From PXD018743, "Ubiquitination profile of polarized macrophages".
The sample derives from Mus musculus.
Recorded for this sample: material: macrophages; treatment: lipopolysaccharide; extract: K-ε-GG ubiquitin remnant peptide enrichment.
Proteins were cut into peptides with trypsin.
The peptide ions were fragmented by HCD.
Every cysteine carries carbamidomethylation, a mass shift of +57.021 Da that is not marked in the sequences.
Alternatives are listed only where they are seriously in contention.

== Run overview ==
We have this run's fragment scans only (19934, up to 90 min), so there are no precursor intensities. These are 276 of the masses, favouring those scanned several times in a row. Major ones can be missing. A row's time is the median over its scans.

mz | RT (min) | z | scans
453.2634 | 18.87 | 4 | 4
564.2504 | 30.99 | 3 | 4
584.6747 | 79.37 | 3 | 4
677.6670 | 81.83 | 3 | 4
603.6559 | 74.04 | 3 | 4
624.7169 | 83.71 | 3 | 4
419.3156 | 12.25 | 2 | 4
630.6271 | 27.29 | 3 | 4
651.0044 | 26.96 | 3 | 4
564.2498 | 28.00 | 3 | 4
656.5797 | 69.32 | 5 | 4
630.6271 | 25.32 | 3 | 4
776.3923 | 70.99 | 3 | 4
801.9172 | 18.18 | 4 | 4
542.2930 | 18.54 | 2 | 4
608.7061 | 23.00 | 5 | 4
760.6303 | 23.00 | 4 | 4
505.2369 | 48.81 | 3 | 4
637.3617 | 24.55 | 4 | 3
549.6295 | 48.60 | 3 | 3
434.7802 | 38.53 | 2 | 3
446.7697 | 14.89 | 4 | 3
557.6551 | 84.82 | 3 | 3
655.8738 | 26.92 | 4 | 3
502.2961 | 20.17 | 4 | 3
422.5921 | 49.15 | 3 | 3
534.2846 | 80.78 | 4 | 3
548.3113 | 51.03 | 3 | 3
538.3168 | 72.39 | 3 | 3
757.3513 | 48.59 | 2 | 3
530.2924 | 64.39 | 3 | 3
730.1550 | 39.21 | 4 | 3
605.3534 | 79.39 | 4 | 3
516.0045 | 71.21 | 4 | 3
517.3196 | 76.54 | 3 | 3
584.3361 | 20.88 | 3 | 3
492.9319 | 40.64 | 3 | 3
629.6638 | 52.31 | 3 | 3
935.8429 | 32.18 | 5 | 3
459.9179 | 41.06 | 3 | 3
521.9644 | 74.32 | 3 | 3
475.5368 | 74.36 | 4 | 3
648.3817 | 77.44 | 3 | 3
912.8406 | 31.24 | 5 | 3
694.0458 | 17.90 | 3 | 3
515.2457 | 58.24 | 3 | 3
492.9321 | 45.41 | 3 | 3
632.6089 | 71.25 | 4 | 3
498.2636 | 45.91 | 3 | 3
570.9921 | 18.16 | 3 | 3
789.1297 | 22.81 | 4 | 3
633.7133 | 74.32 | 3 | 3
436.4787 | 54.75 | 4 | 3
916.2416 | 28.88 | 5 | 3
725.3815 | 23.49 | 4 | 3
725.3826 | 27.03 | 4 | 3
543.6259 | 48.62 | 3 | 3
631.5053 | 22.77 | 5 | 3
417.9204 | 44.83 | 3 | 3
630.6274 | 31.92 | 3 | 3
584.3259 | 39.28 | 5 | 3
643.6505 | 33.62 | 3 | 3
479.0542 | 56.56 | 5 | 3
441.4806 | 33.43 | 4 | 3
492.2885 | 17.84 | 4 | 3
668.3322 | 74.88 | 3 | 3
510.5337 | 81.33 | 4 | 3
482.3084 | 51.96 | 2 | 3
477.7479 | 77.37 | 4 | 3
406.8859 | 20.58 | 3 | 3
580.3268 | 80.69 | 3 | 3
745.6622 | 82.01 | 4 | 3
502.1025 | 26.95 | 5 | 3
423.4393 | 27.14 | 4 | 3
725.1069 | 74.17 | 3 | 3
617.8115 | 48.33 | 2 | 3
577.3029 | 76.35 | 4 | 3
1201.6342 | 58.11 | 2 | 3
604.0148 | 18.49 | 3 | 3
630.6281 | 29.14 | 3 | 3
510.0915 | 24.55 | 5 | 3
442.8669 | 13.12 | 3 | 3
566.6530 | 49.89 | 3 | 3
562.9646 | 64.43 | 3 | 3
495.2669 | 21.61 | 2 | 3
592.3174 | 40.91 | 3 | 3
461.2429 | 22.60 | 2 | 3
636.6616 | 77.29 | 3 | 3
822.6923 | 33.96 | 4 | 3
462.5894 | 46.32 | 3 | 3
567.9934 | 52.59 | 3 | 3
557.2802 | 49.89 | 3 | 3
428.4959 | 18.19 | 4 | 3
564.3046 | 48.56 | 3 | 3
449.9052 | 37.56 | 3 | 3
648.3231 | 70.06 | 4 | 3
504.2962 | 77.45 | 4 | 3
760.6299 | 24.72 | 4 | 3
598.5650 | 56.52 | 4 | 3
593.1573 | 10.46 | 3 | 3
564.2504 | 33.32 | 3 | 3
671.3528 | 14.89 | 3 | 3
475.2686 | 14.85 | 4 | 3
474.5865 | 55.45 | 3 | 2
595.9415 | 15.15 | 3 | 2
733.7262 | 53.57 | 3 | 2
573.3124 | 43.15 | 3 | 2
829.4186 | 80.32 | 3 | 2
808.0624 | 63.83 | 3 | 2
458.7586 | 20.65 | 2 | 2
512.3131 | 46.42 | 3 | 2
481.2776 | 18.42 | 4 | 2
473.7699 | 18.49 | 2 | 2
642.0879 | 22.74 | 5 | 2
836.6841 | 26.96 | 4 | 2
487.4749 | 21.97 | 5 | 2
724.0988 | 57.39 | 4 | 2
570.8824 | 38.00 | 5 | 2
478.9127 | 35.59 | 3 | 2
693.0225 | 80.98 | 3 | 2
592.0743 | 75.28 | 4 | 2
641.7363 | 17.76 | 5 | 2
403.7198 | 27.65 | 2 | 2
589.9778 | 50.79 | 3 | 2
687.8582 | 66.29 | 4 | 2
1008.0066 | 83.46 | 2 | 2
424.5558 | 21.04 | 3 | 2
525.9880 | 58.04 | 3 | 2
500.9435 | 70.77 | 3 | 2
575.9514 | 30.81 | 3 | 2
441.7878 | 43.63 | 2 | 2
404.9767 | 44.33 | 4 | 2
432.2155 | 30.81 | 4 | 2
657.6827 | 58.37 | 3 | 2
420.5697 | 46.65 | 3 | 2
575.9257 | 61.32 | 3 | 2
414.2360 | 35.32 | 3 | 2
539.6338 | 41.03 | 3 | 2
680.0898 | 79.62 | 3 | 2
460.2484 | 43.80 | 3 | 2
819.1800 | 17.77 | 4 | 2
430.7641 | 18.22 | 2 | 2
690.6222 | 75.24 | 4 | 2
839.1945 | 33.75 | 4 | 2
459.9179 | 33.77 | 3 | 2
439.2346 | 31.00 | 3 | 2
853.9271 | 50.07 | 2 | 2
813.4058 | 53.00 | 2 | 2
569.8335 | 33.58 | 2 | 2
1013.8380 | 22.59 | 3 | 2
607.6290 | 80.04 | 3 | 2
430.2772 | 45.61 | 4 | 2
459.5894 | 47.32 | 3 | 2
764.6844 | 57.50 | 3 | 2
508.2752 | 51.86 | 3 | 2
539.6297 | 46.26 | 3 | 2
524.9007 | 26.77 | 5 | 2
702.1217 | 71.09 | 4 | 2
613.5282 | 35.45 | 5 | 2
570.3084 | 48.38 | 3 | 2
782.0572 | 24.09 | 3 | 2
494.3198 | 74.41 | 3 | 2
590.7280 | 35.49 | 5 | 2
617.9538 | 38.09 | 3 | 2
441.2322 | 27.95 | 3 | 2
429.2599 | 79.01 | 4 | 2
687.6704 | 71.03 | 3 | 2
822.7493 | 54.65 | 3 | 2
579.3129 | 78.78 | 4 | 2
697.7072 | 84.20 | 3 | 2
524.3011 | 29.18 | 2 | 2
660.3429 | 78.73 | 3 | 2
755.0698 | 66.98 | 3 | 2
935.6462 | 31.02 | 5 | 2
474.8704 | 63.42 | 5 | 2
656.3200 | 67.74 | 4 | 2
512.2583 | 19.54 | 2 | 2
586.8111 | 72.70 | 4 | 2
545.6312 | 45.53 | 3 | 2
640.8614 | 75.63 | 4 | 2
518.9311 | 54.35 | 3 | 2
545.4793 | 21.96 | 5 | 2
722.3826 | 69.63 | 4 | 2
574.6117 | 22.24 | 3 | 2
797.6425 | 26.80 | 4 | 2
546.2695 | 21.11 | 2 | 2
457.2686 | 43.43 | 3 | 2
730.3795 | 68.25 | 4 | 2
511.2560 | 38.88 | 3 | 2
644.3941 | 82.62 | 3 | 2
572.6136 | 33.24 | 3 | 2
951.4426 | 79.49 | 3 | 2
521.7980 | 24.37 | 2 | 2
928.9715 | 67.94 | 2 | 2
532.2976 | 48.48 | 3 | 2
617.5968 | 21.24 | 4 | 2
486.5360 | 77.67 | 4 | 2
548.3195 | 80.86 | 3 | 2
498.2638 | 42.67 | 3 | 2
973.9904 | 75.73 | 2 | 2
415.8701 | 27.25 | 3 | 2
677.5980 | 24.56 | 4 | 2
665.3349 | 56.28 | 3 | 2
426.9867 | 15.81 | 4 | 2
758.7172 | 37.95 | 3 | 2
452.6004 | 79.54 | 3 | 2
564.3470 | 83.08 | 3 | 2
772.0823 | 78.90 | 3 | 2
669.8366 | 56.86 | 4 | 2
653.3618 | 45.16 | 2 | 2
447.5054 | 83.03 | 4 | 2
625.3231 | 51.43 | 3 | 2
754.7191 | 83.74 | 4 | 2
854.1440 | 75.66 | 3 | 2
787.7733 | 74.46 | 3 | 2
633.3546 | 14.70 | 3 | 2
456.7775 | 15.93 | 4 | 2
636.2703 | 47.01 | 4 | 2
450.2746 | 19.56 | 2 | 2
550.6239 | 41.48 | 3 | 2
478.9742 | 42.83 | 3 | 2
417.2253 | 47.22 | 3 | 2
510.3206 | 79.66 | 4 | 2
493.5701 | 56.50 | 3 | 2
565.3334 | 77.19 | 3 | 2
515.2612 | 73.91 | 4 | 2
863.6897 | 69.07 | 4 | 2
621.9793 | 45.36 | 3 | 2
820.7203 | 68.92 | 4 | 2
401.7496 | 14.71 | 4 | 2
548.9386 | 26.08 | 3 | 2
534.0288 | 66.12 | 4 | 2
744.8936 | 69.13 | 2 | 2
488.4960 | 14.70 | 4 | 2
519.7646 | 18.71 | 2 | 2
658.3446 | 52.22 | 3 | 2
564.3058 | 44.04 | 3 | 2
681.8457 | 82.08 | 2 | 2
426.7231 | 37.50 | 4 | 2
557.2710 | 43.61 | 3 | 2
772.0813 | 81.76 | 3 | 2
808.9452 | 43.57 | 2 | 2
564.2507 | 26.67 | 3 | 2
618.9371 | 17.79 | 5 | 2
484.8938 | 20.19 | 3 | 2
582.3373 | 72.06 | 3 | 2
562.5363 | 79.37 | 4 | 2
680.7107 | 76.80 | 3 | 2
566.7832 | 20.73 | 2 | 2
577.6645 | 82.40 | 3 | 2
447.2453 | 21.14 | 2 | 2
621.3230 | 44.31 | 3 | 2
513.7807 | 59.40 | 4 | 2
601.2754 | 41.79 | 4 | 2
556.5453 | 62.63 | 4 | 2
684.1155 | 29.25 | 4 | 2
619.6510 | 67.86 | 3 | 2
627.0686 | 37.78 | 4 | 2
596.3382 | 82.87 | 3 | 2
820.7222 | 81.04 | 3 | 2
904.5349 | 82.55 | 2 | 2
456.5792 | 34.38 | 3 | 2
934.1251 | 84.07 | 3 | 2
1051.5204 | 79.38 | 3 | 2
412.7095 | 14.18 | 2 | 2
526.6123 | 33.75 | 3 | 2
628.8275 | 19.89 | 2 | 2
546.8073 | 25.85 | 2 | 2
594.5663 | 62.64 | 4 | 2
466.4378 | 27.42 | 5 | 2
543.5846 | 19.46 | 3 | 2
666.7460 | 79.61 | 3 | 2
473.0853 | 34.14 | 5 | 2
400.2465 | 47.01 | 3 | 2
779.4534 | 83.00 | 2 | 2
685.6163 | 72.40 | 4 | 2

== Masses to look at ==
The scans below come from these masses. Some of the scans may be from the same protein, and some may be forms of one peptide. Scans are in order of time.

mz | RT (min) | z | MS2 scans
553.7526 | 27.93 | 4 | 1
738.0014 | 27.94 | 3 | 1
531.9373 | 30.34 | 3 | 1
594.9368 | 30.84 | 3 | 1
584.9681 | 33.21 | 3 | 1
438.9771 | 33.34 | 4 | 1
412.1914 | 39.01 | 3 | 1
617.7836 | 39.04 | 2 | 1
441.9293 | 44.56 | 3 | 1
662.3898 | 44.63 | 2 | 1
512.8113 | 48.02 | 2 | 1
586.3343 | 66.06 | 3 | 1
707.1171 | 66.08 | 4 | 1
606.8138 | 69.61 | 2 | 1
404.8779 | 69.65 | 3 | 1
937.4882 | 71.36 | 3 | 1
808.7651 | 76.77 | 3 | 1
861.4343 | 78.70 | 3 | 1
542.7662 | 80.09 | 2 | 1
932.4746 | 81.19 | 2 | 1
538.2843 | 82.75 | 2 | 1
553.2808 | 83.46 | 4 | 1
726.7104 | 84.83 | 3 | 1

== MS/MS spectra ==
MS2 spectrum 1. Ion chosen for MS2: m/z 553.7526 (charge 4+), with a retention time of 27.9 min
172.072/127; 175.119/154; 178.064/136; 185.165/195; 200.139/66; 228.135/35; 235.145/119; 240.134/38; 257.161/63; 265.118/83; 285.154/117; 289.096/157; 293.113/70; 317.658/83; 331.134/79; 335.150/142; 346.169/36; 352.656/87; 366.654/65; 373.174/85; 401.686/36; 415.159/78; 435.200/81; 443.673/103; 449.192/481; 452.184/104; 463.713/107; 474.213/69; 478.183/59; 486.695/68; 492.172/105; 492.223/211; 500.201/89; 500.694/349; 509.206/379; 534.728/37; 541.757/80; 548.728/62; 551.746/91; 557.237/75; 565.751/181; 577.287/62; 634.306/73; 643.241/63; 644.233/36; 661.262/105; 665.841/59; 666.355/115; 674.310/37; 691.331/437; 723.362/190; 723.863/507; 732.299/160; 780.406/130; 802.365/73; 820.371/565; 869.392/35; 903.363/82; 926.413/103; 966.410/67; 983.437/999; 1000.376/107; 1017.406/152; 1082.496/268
Marked peaks: {"y1": 175.119, "y2": 335.150, "y3": 449.192, "y4": 691.331, "y4^2+": 346.169, "y5": 820.371, "y6": 983.437, "y6^2+": 492.223, "y7": 1082.496, "y7^2+": 541.757, "b2": 289.096, "b5": 661.262, "b5^2+": 331.134, "b6": 732.299, "b6^2+": 366.654, "b8": 903.363, "b8^2+": 452.184, "b9": 1017.406, "b9^2+": 509.206, "b10^2+": 565.751, "y4-17": 674.310, "y5-18": 802.365, "y5-18^2+": 401.686, "y6-17": 966.410, "b5-17": 644.233, "b7-17^2+": 415.159, "b8-17^2+": 443.673, "b9-17": 1000.376, "b9-18^2+": 500.201, "b9-17^2+": 500.694, "b10-17^2+": 557.237, "int(NG)": 172.072, "int(NI-28)": 200.139, "int(NI)": 228.135, "int(QK)": 257.161, "int(YE-28)": 265.118, "int(GNI)": 285.154, "int(YE)": 293.113, "int(KED)": 373.174}
Putative IDs:
1. CQKEDANGNIVYEK(gg)NCR, 99%
Protein: Transmembrane glycoprotein NMB (Gpnmb, Q99P91)

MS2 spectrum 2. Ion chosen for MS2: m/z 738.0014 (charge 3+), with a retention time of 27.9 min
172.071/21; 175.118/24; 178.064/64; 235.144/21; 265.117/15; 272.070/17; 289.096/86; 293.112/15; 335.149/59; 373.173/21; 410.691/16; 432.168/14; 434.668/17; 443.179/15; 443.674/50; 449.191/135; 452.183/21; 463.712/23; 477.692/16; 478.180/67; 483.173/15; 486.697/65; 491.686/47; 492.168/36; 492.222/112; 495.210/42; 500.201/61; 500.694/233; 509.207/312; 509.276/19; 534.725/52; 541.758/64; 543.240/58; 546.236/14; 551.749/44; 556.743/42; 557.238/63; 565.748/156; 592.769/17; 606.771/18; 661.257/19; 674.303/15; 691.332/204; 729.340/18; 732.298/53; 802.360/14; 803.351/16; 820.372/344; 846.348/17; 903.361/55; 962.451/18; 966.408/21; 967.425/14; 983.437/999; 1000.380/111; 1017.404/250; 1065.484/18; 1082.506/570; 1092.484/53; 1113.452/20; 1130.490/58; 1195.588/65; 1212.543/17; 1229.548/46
The same neutral mass as scan 1, at another charge and at about the same time. Shared peaks include scan 1's y2, y3, y4, y5, y6, y6^2+, y7 and y7^2+.
Marked peaks: {"y1": 175.118, "y2": 335.149, "y3": 449.191, "y4": 691.332, "y5": 820.372, "y5^2+": 410.691, "y6": 983.437, "y6^2+": 492.222, "y7": 1082.506, "y7^2+": 541.758, "y8": 1195.588, "y15^2+": 962.451, "b2": 289.096, "b4": 546.236, "b5": 661.257, "b6": 732.298, "b7": 846.348, "b8": 903.361, "b8^2+": 452.183, "b9": 1017.404, "b9^2+": 509.207, "b10": 1130.490, "b10^2+": 565.748, "b11": 1229.548, "y3-17": 432.168, "y4-17": 674.303, "y5-18": 802.360, "y5-17": 803.351, "y6-17": 966.408, "y7-17": 1065.484, "b2-17": 272.070, "b8-18^2+": 443.179, "b8-17^2+": 443.674, "b9-17": 1000.380, "b9-18^2+": 500.201, "b9-17^2+": 500.694, "b10-17": 1113.452, "b10-18^2+": 556.743, "b10-17^2+": 557.238, "b11-17^2+": 606.771, "int(NG)": 172.071, "int(YE-28)": 265.117, "int(YE)": 293.112, "int(KED)": 373.173}
Putative IDs:
1. CQKEDANGNIVYEK(gg)NCR, 99%
Protein: Transmembrane glycoprotein NMB (Gpnmb, Q99P91)

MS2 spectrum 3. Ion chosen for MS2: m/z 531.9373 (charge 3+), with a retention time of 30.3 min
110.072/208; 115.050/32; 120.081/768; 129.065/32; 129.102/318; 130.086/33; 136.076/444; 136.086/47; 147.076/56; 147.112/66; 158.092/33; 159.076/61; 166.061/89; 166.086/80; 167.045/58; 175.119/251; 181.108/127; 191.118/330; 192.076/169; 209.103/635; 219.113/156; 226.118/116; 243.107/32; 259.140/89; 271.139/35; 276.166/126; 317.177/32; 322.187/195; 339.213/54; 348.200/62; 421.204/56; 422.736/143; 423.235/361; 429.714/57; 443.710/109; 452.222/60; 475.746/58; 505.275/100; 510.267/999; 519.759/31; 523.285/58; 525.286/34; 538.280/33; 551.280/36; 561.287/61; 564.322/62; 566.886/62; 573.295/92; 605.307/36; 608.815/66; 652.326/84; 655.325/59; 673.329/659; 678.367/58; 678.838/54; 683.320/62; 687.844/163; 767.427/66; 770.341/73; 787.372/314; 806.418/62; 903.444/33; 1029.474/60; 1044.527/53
Marked peaks: {"y1": 175.119, "y2": 276.166, "y3": 423.235, "y4": 510.267, "y5": 673.329, "y6": 787.372, "y8": 1029.474, "b2": 209.103, "b3": 322.187, "b4": 564.322, "b5": 678.367, "b6": 806.418, "y1-17": 158.092, "y2-17": 259.140, "y5-18": 655.325, "y6-17": 770.341, "b7-17": 903.444, "b7-17^2+": 452.222, "a2": 181.108, "int(NQ)": 243.107, "Imm-H": 110.072, "Imm-F": 120.081, "Imm-Y": 136.076}
Putative IDs:
1. AHIK(gg)NQNYSFTR as its M+1 isotope, 99%
Protein: Schlafen family member 3, isoform 2 (OTTMUSPWKG00059400, A0A1G5SJF9)

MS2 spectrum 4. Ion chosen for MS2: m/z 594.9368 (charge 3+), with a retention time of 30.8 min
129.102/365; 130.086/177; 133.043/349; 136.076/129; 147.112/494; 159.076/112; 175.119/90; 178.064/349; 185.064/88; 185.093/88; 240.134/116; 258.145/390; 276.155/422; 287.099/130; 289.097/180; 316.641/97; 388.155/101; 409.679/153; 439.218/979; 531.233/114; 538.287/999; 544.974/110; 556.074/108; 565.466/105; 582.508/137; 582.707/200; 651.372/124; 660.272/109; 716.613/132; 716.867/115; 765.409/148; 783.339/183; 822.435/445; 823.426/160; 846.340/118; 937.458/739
Marked peaks: {"y1": 147.112, "y2": 276.155, "y3": 439.218, "y4": 538.287, "y5": 651.372, "y6": 765.409, "y7": 822.435, "y8": 937.458, "b2": 289.097, "b3": 531.233, "b4": 660.272, "b5^2+": 388.155, "b6": 846.340, "y1-18": 129.102, "y1-17": 130.086, "y2-18": 258.145, "a1": 133.043, "int(N(deam)GN)": 287.099, "Imm-Y": 136.076}
Putative IDs:
1. CQK(gg)EDAN(deam)GNIVYEK, 90%
Protein: Transmembrane glycoprotein NMB (Gpnmb, Q99P91)

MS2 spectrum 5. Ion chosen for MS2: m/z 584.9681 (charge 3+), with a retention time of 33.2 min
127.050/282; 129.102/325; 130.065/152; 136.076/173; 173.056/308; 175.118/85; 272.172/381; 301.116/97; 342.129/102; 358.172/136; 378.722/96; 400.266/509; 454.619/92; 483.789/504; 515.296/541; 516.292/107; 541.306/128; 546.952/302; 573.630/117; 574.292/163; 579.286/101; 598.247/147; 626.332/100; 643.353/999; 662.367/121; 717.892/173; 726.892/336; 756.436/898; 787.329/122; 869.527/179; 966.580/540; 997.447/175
Marked peaks: {"y1": 175.118, "y2": 272.172, "y3": 400.266, "y4": 515.296, "y5": 643.353, "y6": 756.436, "y6^2+": 378.722, "y7": 869.527, "y8": 966.580, "y8^2+": 483.789, "y9^2+": 541.306, "y10^2+": 662.367, "y11^2+": 726.892, "b2": 173.056, "b3": 301.116, "b6": 787.329, "b8": 997.447, "y5-17": 626.332, "y11-18^2+": 717.892, "prec-17^3+": 579.286, "int(K(gg)D)": 358.172}
Putative IDs:
1. GDQEK(gg)DPLLQDKPR, 99%
Protein: Transmembrane glycoprotein NMB (Gpnmb, Q99P91)

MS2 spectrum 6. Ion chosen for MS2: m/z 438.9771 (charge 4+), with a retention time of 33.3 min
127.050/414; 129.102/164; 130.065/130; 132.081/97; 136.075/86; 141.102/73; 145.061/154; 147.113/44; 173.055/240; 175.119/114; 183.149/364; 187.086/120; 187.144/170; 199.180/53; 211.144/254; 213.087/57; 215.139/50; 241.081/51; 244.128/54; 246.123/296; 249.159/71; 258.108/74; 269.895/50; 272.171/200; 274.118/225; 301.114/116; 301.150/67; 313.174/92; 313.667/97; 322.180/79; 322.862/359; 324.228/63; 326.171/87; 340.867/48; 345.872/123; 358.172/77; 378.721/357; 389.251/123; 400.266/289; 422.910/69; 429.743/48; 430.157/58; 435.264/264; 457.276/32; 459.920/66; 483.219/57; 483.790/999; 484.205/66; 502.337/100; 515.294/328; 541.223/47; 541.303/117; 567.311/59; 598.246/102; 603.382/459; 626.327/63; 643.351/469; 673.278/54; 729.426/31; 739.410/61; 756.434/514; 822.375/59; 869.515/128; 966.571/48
The same neutral mass as scan 5, in a different charge state and at about the same time. Recurring here: scan 5's y4, y5, y6, y6^2+, y7, y8, y8^2+ and y9^2+.
Marked peaks: {"y1": 175.119, "y2": 272.171, "y3": 400.266, "y4": 515.294, "y5": 643.351, "y5^2+": 322.180, "y6": 756.434, "y6^2+": 378.721, "y7": 869.515, "y7^2+": 435.264, "y8": 966.571, "y8^2+": 483.790, "y8^3+": 322.862, "y9^2+": 541.303, "b2": 173.055, "b3": 301.114, "b4": 430.157, "y5-17": 626.327, "y5-18^2+": 313.174, "y5-17^2+": 313.667, "y6-17": 739.410, "a2": 145.061, "int(PL-28)": 183.149, "int(PL)": 211.144, "int(DP)": 213.087, "int(DK)": 244.128, "int(QE)": 258.108, "int(PLL)": 324.228, "int(DPL)": 326.171, "int(K(gg)D)": 358.172, "int(PLLQD)": 567.311}
Putative IDs:
1. GDQEK(gg)DPLLQDKPR, 99%
Protein: Transmembrane glycoprotein NMB (Gpnmb, Q99P91)

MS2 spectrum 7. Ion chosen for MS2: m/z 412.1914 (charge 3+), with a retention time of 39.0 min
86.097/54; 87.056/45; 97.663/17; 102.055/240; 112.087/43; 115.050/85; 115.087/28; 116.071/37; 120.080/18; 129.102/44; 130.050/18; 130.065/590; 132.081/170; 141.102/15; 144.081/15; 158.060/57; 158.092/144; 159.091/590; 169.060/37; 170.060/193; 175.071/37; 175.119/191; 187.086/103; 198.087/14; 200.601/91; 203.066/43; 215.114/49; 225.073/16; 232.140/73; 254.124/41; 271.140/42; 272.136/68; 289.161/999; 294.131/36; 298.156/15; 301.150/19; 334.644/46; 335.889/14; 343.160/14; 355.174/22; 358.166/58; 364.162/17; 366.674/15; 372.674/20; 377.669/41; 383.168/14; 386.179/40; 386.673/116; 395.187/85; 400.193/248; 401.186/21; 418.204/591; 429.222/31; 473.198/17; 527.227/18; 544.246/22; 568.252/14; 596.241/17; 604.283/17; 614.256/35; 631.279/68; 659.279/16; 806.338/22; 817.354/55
Marked peaks: {"y1": 175.119, "y2": 232.140, "y3": 289.161, "y4": 418.204, "y5": 604.283, "y7": 806.338, "b2": 429.222, "b2^2+": 215.114, "b3": 544.246, "b4": 631.279, "b5": 817.354, "y1-17": 158.092, "y3-17": 272.136, "y4-18": 400.193, "y4-18^2+": 200.601, "y5-17^2+": 294.131, "b3-17": 527.227, "b4-17": 614.256, "int(GG-28)": 87.056, "int(GG)": 115.050, "int(DS-28)": 175.071, "int(DS)": 203.066, "Imm-E": 102.055, "Imm-R-17": 112.087, "Imm-W": 159.091}
Putative IDs:
1. WK(gg)DSWEGGR, 99%
Protein: Transmembrane glycoprotein NMB (Gpnmb, Q99P91)

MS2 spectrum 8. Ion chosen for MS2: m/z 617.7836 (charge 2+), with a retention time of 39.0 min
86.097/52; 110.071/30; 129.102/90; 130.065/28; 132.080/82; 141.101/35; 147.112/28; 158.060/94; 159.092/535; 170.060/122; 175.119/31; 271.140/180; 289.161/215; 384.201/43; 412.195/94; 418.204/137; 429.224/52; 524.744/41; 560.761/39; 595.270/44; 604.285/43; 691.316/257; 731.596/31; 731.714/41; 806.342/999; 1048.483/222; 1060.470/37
Same neutral mass as scan 7, in a different charge state and at about the same time. The peaks in common include that scan's b2, y1, y3, y4, y5 and y7.
Marked peaks: {"y1": 175.119, "y3": 289.161, "y4": 418.204, "y5": 604.285, "y6": 691.316, "y7": 806.342, "y8": 1048.483, "y8^2+": 524.744, "b2": 429.224, "b2-17": 412.195, "Imm-W": 159.092}
Putative IDs:
1. WK(gg)DSWEGGR, 99%
Protein: Transmembrane glycoprotein NMB (Gpnmb, Q99P91)

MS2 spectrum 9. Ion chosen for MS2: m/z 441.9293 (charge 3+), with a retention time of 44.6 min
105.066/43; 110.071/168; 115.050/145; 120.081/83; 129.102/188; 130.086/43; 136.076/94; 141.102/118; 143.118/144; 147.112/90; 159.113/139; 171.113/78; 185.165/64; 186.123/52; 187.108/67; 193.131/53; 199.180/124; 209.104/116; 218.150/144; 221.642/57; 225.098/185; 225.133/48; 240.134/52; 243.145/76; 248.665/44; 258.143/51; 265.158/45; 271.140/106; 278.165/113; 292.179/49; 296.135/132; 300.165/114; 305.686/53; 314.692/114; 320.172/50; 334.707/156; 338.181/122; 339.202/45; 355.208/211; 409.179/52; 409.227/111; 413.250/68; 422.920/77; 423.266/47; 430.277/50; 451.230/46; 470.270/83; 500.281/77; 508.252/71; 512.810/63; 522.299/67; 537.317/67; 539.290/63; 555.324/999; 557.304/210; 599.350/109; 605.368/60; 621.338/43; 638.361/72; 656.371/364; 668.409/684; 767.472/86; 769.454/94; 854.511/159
Marked peaks: {"y1": 147.112, "y2": 218.150, "y3": 355.208, "y5": 555.324, "y5^2+": 278.165, "y6": 668.409, "y6^2+": 334.707, "y7": 767.472, "y8": 854.511, "y10^2+": 512.810, "y11^3+": 422.920, "b2": 300.165, "b4": 470.270, "b5": 557.304, "b6": 656.371, "b7": 769.454, "y1-18": 129.102, "y1-17": 130.086, "y3-17": 338.181, "y5-18": 537.317, "b5-18": 539.290, "b6-18": 638.361, "b6-17^2+": 320.172, "int(GL-28)": 143.118, "int(SV-28)": 159.113, "int(GL)": 171.113, "int(SV)": 187.108, "int(HA)": 209.104, "int(SH)": 225.098, "int(GLS-18)": 240.134, "int(GLS)": 258.143, "int(SHA)": 296.135, "int(K(gg)GL)": 413.250, "int(K(gg)GLS)": 500.281, "Imm-H": 110.071}
Putative IDs:
1. GK(gg)GLSVLLSHAK, 99%
Protein: Transmembrane glycoprotein NMB (Gpnmb, Q99P91)

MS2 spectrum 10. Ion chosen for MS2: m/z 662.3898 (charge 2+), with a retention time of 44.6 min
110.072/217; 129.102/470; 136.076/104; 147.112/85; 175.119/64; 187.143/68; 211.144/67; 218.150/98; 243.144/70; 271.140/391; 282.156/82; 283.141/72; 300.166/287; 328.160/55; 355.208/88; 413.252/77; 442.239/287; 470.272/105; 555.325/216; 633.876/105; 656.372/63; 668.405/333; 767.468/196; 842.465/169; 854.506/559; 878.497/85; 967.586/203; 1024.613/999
The same neutral mass as scan 9, at another charge and at about the same time. Recurring here: scan 9's b6, y1, y2, y3, y5, y6, y7 and y8.
Marked peaks: {"y1": 147.112, "y2": 218.150, "y3": 355.208, "y4": 442.239, "y5": 555.325, "y6": 668.405, "y7": 767.468, "y8": 854.506, "y9": 967.586, "y10": 1024.613, "y11^2+": 633.876, "b2": 300.166, "b4": 470.272, "b6": 656.372, "y1-18": 129.102, "b2-18": 282.156, "b2-17": 283.141, "int(K(gg)GL)": 413.252, "Imm-H": 110.072}
Putative IDs:
1. GK(gg)GLSVLLSHAK, 99%
Protein: Transmembrane glycoprotein NMB (Gpnmb, Q99P91)

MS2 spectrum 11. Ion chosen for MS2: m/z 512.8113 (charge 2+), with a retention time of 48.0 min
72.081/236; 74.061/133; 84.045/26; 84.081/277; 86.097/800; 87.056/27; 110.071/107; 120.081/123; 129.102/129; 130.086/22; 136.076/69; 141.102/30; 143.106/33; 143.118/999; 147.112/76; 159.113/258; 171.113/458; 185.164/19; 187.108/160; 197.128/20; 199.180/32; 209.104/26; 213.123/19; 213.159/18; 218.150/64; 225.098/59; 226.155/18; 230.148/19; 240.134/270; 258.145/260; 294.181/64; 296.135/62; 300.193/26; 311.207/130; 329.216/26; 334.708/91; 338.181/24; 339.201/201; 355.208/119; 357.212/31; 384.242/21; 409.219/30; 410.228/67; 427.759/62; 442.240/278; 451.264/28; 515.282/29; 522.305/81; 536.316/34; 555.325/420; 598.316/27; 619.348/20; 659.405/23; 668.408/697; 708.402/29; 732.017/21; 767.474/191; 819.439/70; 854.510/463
Compared with scan 10, this peptide measures about 299.16 Da lighter. Shared peaks include that scan's y1, y2, y3, y4, y5, y6, y7 and y8. Shifted by that mass: scan 10's b4 to 171.113 (b2 here), b6 to 357.212 (b4 here).
Marked peaks: {"y1": 147.112, "y2": 218.150, "y3": 355.208, "y4": 442.240, "y5": 555.325, "y6": 668.408, "y6^2+": 334.708, "y7": 767.474, "y7^2+": 384.242, "y8": 854.510, "y8^2+": 427.759, "b2": 171.113, "b3": 258.145, "b4": 357.212, "y1-18": 129.102, "y1-17": 130.086, "y3-17": 338.181, "b3-18": 240.134, "b4-18": 339.201, "a2": 143.118, "a3": 230.148, "a4": 329.216, "int(SV-28)": 159.113, "int(VL-28)": 185.164, "int(SV)": 187.108, "int(HA)": 209.104, "int(VL)": 213.159, "int(SH)": 225.098, "int(SHA)": 296.135, "int(LSV)": 300.193, "int(LSHA)": 409.219, "int(LLSH)": 451.264, "Imm-V": 72.081, "Imm-K-17": 84.081, "Imm-L/I": 86.097, "Imm-H": 110.071}
Putative IDs:
1. GLSVLLSHAK, 99%
Protein: Transmembrane glycoprotein NMB (Gpnmb, Q99P91)

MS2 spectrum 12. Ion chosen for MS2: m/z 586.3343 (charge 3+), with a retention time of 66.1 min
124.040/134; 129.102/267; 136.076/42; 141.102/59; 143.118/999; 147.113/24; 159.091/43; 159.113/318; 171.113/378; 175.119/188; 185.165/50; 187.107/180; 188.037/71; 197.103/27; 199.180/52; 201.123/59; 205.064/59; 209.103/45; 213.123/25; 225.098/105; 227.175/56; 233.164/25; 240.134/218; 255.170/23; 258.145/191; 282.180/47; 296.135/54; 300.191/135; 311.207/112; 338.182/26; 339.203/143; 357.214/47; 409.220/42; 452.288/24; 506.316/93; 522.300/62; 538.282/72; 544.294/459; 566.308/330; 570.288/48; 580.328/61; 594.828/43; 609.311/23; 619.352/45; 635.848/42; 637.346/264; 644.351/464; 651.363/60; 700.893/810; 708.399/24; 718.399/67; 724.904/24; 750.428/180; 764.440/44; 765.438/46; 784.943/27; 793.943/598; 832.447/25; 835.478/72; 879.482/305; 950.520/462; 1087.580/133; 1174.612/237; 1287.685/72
Compared with scan 11, the neutral mass is about 732.37 Da heavier. The peaks in common include scan 11's b2, b3 and b4. Moved by the same mass: that scan's y1 to 879.482 (y6 here), y2 to 950.520 (y7 here), y3 to 1087.580 (y8 here), y4 to 1174.612 (y9 here), y5 to 1287.685 (y10 here).
Marked peaks: {"y1": 175.119, "y4": 566.308, "y5": 637.346, "y6": 879.482, "y7": 950.520, "y8": 1087.580, "y8^2+": 544.294, "y9": 1174.612, "y10": 1287.685, "y10^2+": 644.351, "y11^2+": 700.893, "y12^2+": 750.428, "y13^2+": 793.943, "b2": 171.113, "b3": 258.145, "b4": 357.214, "b13^2+": 718.399, "y13-18^2+": 784.943, "b3-18": 240.134, "b4-18": 339.203, "b5-18": 452.288, "a2": 143.118, "prec-18^3+": 580.328, "int(SV-28)": 159.113, "int(SV)": 187.107, "int(SH-28)": 197.103, "int(LL-28)": 199.180, "int(LS)": 201.123, "int(HA)": 209.103, "int(SH)": 225.098, "int(LL)": 227.175, "int(LSV-18)": 282.180, "int(SHA)": 296.135, "int(LSV)": 300.191, "int(LSH)": 338.182, "int(LSHA)": 409.220}
Putative IDs:
1. GLSVLLSHAK(gg)APFFR, 99%
Protein: Transmembrane glycoprotein NMB (Gpnmb, Q99P91)

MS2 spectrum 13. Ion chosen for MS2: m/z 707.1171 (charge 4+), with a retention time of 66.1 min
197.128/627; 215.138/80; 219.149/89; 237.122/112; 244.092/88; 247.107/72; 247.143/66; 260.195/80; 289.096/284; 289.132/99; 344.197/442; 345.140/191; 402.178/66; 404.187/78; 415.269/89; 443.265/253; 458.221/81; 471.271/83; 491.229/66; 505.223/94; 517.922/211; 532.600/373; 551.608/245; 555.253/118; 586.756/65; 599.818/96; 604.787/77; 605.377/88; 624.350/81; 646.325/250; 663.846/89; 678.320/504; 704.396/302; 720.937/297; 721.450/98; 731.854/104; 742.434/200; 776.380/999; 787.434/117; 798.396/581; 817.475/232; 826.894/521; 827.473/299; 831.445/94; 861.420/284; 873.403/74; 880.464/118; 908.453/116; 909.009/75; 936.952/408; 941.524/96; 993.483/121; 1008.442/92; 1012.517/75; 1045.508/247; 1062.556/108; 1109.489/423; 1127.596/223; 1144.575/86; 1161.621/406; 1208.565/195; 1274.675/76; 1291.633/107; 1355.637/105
Marked peaks: {"y3": 404.187, "y4": 646.325, "y6": 861.420, "y7": 1008.442, "y8": 1109.489, "y8^2+": 555.253, "y9": 1208.565, "y9^2+": 604.787, "y10": 1355.637, "y10^2+": 678.320, "y12^2+": 776.380, "y12^3+": 517.922, "b6": 704.396, "b7": 817.475, "b10": 1161.621, "y10-64": 1291.633, "b10-17": 1144.575, "int(PVF)": 344.197, "int(TDQ)": 345.140, "int(PVFV)": 443.265, "int(ITDQ)": 458.221}
Putative IDs:
1. VKDVYVITDQIPVFVTM(ox)SQK(gg)NDR, 99%
Protein: Transmembrane glycoprotein NMB (Gpnmb, Q99P91)

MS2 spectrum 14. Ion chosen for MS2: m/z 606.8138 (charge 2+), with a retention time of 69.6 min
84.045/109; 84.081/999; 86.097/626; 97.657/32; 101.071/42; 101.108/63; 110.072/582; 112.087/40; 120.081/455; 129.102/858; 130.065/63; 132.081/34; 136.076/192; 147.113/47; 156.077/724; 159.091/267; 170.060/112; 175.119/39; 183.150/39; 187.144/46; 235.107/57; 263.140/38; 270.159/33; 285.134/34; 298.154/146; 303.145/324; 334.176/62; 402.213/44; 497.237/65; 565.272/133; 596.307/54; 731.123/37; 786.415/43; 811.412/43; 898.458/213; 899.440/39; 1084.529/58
Marked peaks: {"y1": 156.077, "y2": 303.145, "y4": 565.272, "y7": 898.458, "y8": 1084.529, "b3": 402.213, "b6": 811.412, "y2-18": 285.134, "b2-17": 298.154, "a1": 101.108, "int(SF)": 235.107, "int(VY)": 263.140, "int(SFV)": 334.176, "int(SFVY)": 497.237, "Imm-K-17": 84.081, "Imm-H": 110.072, "Imm-F": 120.081, "Imm-Y": 136.076, "Imm-W": 159.091}
Putative IDs:
1. KWSFVYVFH, 99%
Protein: Transmembrane glycoprotein NMB (Gpnmb, Q99P91)

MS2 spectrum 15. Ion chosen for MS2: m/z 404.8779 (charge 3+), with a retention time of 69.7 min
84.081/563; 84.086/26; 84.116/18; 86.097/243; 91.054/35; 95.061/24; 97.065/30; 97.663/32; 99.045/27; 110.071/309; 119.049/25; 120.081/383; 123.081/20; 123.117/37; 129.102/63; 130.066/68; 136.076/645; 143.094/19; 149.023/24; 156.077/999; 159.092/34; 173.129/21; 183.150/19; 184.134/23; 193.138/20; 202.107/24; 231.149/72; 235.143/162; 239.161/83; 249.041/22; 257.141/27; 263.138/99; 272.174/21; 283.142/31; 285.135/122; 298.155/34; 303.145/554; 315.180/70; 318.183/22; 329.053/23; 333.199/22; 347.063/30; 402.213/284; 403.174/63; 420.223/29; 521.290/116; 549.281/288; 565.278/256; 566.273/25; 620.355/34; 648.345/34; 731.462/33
The same neutral mass as scan 14, at another charge and at about the same time. The peaks in common include scan 14's b3, y1, y2 and y4.
Marked peaks: {"y1": 156.077, "y2": 303.145, "y4": 565.278, "y4^2+": 283.142, "b2": 315.180, "b3": 402.213, "b4": 549.281, "b5": 648.345, "y2-18": 285.135, "b2-17": 298.155, "a4": 521.290, "a5": 620.355, "int(VY-28)": 235.143, "int(VY)": 263.138, "Imm-K-17": 84.081, "Imm-H": 110.071, "Imm-F": 120.081, "Imm-Y": 136.076, "Imm-W": 159.092}
Putative IDs:
1. KWSFVYVFH, 99%
Protein: Transmembrane glycoprotein NMB (Gpnmb, Q99P91)

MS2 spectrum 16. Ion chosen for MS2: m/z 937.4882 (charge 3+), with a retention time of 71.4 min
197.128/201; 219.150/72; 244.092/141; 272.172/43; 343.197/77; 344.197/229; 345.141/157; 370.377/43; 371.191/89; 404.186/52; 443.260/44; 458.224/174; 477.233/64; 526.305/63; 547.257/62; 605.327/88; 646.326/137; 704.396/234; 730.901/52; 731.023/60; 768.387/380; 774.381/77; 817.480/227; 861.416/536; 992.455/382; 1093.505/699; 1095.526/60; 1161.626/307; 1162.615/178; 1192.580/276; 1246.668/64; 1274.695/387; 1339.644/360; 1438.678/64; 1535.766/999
Marked peaks: {"y3": 404.186, "y4": 646.326, "y5": 774.381, "y6": 861.416, "y7": 992.455, "y8": 1093.505, "y8^2+": 547.257, "y9": 1192.580, "y10": 1339.644, "y12": 1535.766, "y12^2+": 768.387, "b3": 343.197, "b5": 605.327, "b6": 704.396, "b7": 817.480, "b10": 1161.626, "b11": 1274.695, "int(PV)": 197.128, "int(DQ)": 244.092, "int(PVF)": 344.197, "int(TDQ)": 345.141, "int(ITDQ)": 458.224, "int(DVYV)": 477.233}
Putative IDs:
1. VKDVYVITDQIPVFVTMSQK(gg)NDR as its M+1 isotope, 99%
Protein: Transmembrane glycoprotein NMB (Gpnmb, Q99P91)

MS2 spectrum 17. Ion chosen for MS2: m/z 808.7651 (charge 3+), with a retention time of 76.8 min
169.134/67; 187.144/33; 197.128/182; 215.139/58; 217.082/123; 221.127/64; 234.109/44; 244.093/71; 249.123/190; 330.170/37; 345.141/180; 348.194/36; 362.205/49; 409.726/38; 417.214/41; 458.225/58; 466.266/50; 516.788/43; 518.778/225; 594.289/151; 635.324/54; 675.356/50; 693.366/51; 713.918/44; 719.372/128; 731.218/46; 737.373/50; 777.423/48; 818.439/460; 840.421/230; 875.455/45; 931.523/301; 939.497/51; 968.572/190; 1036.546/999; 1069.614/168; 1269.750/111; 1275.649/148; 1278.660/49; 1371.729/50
Marked peaks: {"y3": 362.205, "y5": 594.289, "y6": 693.366, "y7": 840.421, "y8": 939.497, "y9": 1036.546, "y9^2+": 518.778, "b5": 719.372, "b6": 818.439, "b6^2+": 409.726, "b7": 931.523, "b7^2+": 466.266, "b8^2+": 516.788, "b10": 1275.649, "y6-18": 675.356, "b11-17": 1371.729, "int(PV-28)": 169.134, "int(IT-28)": 187.144, "int(PV)": 197.128, "int(IT)": 215.139, "int(TD)": 217.082, "int(DQ)": 244.093, "int(TDQ)": 345.141, "int(FVT)": 348.194, "int(ITDQ)": 458.225}
Putative IDs:
1. VK(gg)DVYVITDQIPVFVTMSQK, 99%
Protein: Transmembrane glycoprotein NMB (Gpnmb, Q99P91)

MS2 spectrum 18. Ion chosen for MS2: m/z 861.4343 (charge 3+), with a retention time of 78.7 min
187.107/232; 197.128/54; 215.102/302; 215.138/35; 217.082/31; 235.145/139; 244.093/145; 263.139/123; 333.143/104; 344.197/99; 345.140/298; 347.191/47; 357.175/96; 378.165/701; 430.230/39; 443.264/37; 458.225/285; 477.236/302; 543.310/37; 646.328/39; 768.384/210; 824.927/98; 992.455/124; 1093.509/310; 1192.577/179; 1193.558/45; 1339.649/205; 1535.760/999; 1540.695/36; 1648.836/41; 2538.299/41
Marked peaks: {"y4": 646.328, "y7": 992.455, "y8": 1093.509, "y9": 1192.577, "y10": 1339.649, "y12": 1535.760, "y12^2+": 768.384, "y13": 1648.836, "y13^2+": 824.927, "b2": 215.102, "b3": 378.165, "b4": 477.236, "a2": 187.107, "int(PV)": 197.128, "int(IT)": 215.138, "int(TD)": 217.082, "int(VY-28)": 235.145, "int(DQ)": 244.093, "int(VY)": 263.139, "int(PVF)": 344.197, "int(TDQ)": 345.140, "int(DQI)": 357.175, "int(PVFV)": 443.264, "int(ITDQ)": 458.225}
Putative IDs:
1. DVYVITDQIPVFVTMSQK(gg)NDR, 99%
Protein: Transmembrane glycoprotein NMB (Gpnmb, Q99P91)

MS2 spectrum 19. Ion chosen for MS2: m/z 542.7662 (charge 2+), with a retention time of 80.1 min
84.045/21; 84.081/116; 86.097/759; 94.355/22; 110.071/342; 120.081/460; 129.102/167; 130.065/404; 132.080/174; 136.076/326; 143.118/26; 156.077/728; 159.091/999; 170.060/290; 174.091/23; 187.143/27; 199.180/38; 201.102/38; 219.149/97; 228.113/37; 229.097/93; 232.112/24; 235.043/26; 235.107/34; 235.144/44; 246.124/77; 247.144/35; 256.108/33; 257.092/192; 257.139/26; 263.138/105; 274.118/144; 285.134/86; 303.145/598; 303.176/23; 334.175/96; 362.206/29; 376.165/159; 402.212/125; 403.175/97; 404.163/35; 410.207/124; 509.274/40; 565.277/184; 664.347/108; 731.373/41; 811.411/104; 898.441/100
Relative to scan 15, the neutral mass is about 128.09 Da lighter. The peaks in common include scan 15's y1, y2 and y4. Moved by the same mass: scan 15's b3 to 274.118 (b2 here).
Marked peaks: {"y1": 156.077, "y2": 303.145, "y3": 402.212, "y4": 565.277, "y5": 664.347, "y6": 811.411, "y7": 898.441, "b2": 274.118, "y2-18": 285.134, "b2-18": 256.108, "b3-18": 403.175, "a2": 246.124, "int(FV-28)": 219.149, "int(SF)": 235.107, "int(VY-28)": 235.144, "int(FV)": 247.144, "int(VY)": 263.138, "int(SFV)": 334.175, "int(VYV)": 362.206, "int(FVY)": 410.207, "int(FVYV)": 509.274, "Imm-H": 110.071, "Imm-F": 120.081, "Imm-Y": 136.076, "Imm-W": 159.091}
Putative IDs:
1. WSFVYVFH, 99%
Protein: Transmembrane glycoprotein NMB (Gpnmb, Q99P91)

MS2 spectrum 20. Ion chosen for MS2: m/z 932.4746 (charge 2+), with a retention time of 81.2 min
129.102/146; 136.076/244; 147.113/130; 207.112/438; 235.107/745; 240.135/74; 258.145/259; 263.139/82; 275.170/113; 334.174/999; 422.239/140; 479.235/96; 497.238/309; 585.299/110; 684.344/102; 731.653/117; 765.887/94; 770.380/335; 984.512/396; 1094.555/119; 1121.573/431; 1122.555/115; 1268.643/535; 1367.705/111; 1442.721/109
Marked peaks: {"y1": 147.113, "y2": 275.170, "y3": 422.239, "y4": 585.299, "y6": 770.380, "y8": 984.512, "y9": 1121.573, "y10": 1268.643, "y11": 1367.705, "y12^2+": 765.887, "b2": 235.107, "b3": 334.174, "b4": 497.238, "b9": 1094.555, "y1-18": 129.102, "y2-17": 258.145, "a2": 207.112, "int(VY)": 263.139, "Imm-Y": 136.076}
Putative IDs:
1. SFVYVFHTLGQYFQK, 99%
Protein: Transmembrane glycoprotein NMB (Gpnmb, Q99P91)

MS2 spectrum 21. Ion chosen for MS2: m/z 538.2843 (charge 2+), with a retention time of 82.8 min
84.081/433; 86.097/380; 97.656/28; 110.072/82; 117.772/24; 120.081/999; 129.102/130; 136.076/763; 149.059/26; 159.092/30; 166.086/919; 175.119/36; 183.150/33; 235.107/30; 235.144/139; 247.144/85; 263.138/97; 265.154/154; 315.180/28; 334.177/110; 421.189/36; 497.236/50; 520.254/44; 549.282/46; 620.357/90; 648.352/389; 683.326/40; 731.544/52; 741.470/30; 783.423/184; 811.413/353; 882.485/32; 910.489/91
Against scan 15, this peptide measures about 137.06 Da lighter. Recurring here: that scan's b2, b4 and b5. Moved by the same mass: that scan's y2 to 166.086 (y1 here).
Marked peaks: {"y1": 166.086, "y2": 265.154, "b2": 315.180, "b4": 549.282, "b5": 648.352, "b6": 811.413, "b7": 910.489, "y2-18": 247.144, "a5": 620.357, "a6": 783.423, "a7": 882.485, "int(SF)": 235.107, "int(VY-28)": 235.144, "int(VY)": 263.138, "int(SFV)": 334.177, "int(WSF)": 421.189, "int(SFVY)": 497.236, "int(WSFV)": 520.254, "Imm-K-17": 84.081, "Imm-F": 120.081, "Imm-Y": 136.076, "Imm-W": 159.092}
Putative IDs:
1. KWSFVYVF, 99%
Protein: Transmembrane glycoprotein NMB (Gpnmb, Q99P91)

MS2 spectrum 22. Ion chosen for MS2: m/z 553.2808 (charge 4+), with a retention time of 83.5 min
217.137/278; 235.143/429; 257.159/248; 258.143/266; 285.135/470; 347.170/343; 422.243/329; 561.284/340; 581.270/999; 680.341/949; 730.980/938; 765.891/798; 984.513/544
Marked peaks: {"y3": 422.243, "y8": 984.513, "y9^2+": 561.284, "y12^2+": 765.891, "b2": 347.170, "b4": 581.270, "b5": 680.341, "y2-18": 257.159, "y2-17": 258.143, "int(FH)": 285.135}
Putative IDs:
1. KW(diox)SFVYVFHTLGQYFQK, 35%
Protein: Transmembrane glycoprotein NMB (Gpnmb, Q99P91), if the peptide is right

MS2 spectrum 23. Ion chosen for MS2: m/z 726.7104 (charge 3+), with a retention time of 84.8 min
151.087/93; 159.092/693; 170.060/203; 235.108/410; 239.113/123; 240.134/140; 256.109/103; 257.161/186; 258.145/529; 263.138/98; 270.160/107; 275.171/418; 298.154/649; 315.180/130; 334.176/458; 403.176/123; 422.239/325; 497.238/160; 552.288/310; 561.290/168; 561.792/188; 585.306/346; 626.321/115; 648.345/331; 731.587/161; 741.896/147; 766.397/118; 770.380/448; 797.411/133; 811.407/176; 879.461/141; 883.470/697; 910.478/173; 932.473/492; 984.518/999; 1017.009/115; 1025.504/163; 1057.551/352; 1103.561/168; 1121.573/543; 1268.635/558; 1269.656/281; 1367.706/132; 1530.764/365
Compared with scan 20, the neutral mass is about 314.17 Da heavier. Shared peaks include scan 20's y2, y3, y4, y6, y8, y9, y10 and y11. Shifted by that mass: that scan's b3 to 648.345 (b5 here), b4 to 811.407 (b6 here).
Marked peaks: {"y2": 275.171, "y3": 422.239, "y4": 585.306, "y6": 770.380, "y7": 883.470, "y8": 984.518, "y9": 1121.573, "y9^2+": 561.290, "y10": 1268.635, "y11": 1367.706, "y12": 1530.764, "y15^2+": 932.473, "y16^2+": 1025.504, "b2": 315.180, "b5": 648.345, "b6": 811.407, "b7": 910.478, "b8": 1057.551, "b13^2+": 797.411, "y2-18": 257.161, "y2-17": 258.145, "y9-18": 1103.561, "y9-18^2+": 552.288, "y16-17^2+": 1017.009, "b2-17": 298.154, "int(SF)": 235.108, "int(HT)": 239.113, "int(VY)": 263.138, "int(SFV)": 334.176, "int(SFVY)": 497.238, "Imm-W": 159.092, "y9^2+ M+1": 561.792}
Putative IDs:
1. KWSFVYVFHTLGQYFQK, 99%
Protein: Transmembrane glycoprotein NMB (Gpnmb, Q99P91)

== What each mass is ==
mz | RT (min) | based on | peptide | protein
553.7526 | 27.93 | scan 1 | CQKEDANGNIVYEK(gg)NCR | Gpnmb
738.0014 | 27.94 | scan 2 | CQKEDANGNIVYEK(gg)NCR | Gpnmb
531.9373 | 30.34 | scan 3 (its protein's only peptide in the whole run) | AHIK(gg)NQNYSFTR as its M+1 isotope | Schlafen family member 3, isoform 2 (A0A1G5SJF9) (rests on one peptide)
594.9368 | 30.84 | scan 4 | CQK(gg)EDAN(deam)GNIVYEK | Gpnmb
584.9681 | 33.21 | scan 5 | GDQEK(gg)DPLLQDKPR | Gpnmb
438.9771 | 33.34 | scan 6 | GDQEK(gg)DPLLQDKPR | Gpnmb
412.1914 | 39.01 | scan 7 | WK(gg)DSWEGGR | Gpnmb
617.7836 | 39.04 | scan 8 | WK(gg)DSWEGGR | Gpnmb
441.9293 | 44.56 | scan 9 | GK(gg)GLSVLLSHAK | Gpnmb
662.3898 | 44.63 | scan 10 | GK(gg)GLSVLLSHAK | Gpnmb
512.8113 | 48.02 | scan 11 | GLSVLLSHAK | Gpnmb
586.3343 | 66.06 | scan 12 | GLSVLLSHAK(gg)APFFR | Gpnmb
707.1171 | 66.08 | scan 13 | VKDVYVITDQIPVFVTM(ox)SQK(gg)NDR | Gpnmb
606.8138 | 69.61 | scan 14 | KWSFVYVFH | Gpnmb
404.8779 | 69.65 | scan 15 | KWSFVYVFH | Gpnmb
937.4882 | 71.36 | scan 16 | VKDVYVITDQIPVFVTMSQK(gg)NDR as its M+1 isotope | Gpnmb
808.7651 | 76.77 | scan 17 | VK(gg)DVYVITDQIPVFVTMSQK | Gpnmb
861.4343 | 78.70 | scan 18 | DVYVITDQIPVFVTMSQK(gg)NDR | Gpnmb
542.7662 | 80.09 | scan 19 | WSFVYVFH | Gpnmb
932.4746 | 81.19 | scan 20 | SFVYVFHTLGQYFQK | Gpnmb
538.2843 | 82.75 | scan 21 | KWSFVYVF | Gpnmb
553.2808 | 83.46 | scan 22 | KW(diox)SFVYVFHTLGQYFQK (only a guess) | Gpnmb, if the peptide is right
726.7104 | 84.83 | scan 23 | KWSFVYVFHTLGQYFQK | Gpnmb

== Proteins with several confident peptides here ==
- Scans 1, 2, 4, 5, 6, 7, 8, 9, 10, 11, 12, 13, 14, 15, 16, 17, 18, 19, 20, 21 and 23: 15 peptides of Transmembrane glycoprotein NMB (Gpnmb, Q99P91). These scans cover residues 69-77, 105-121, 170-186, 226-248 and 542-572 of its 574 residues. Scan 22 may belong here too.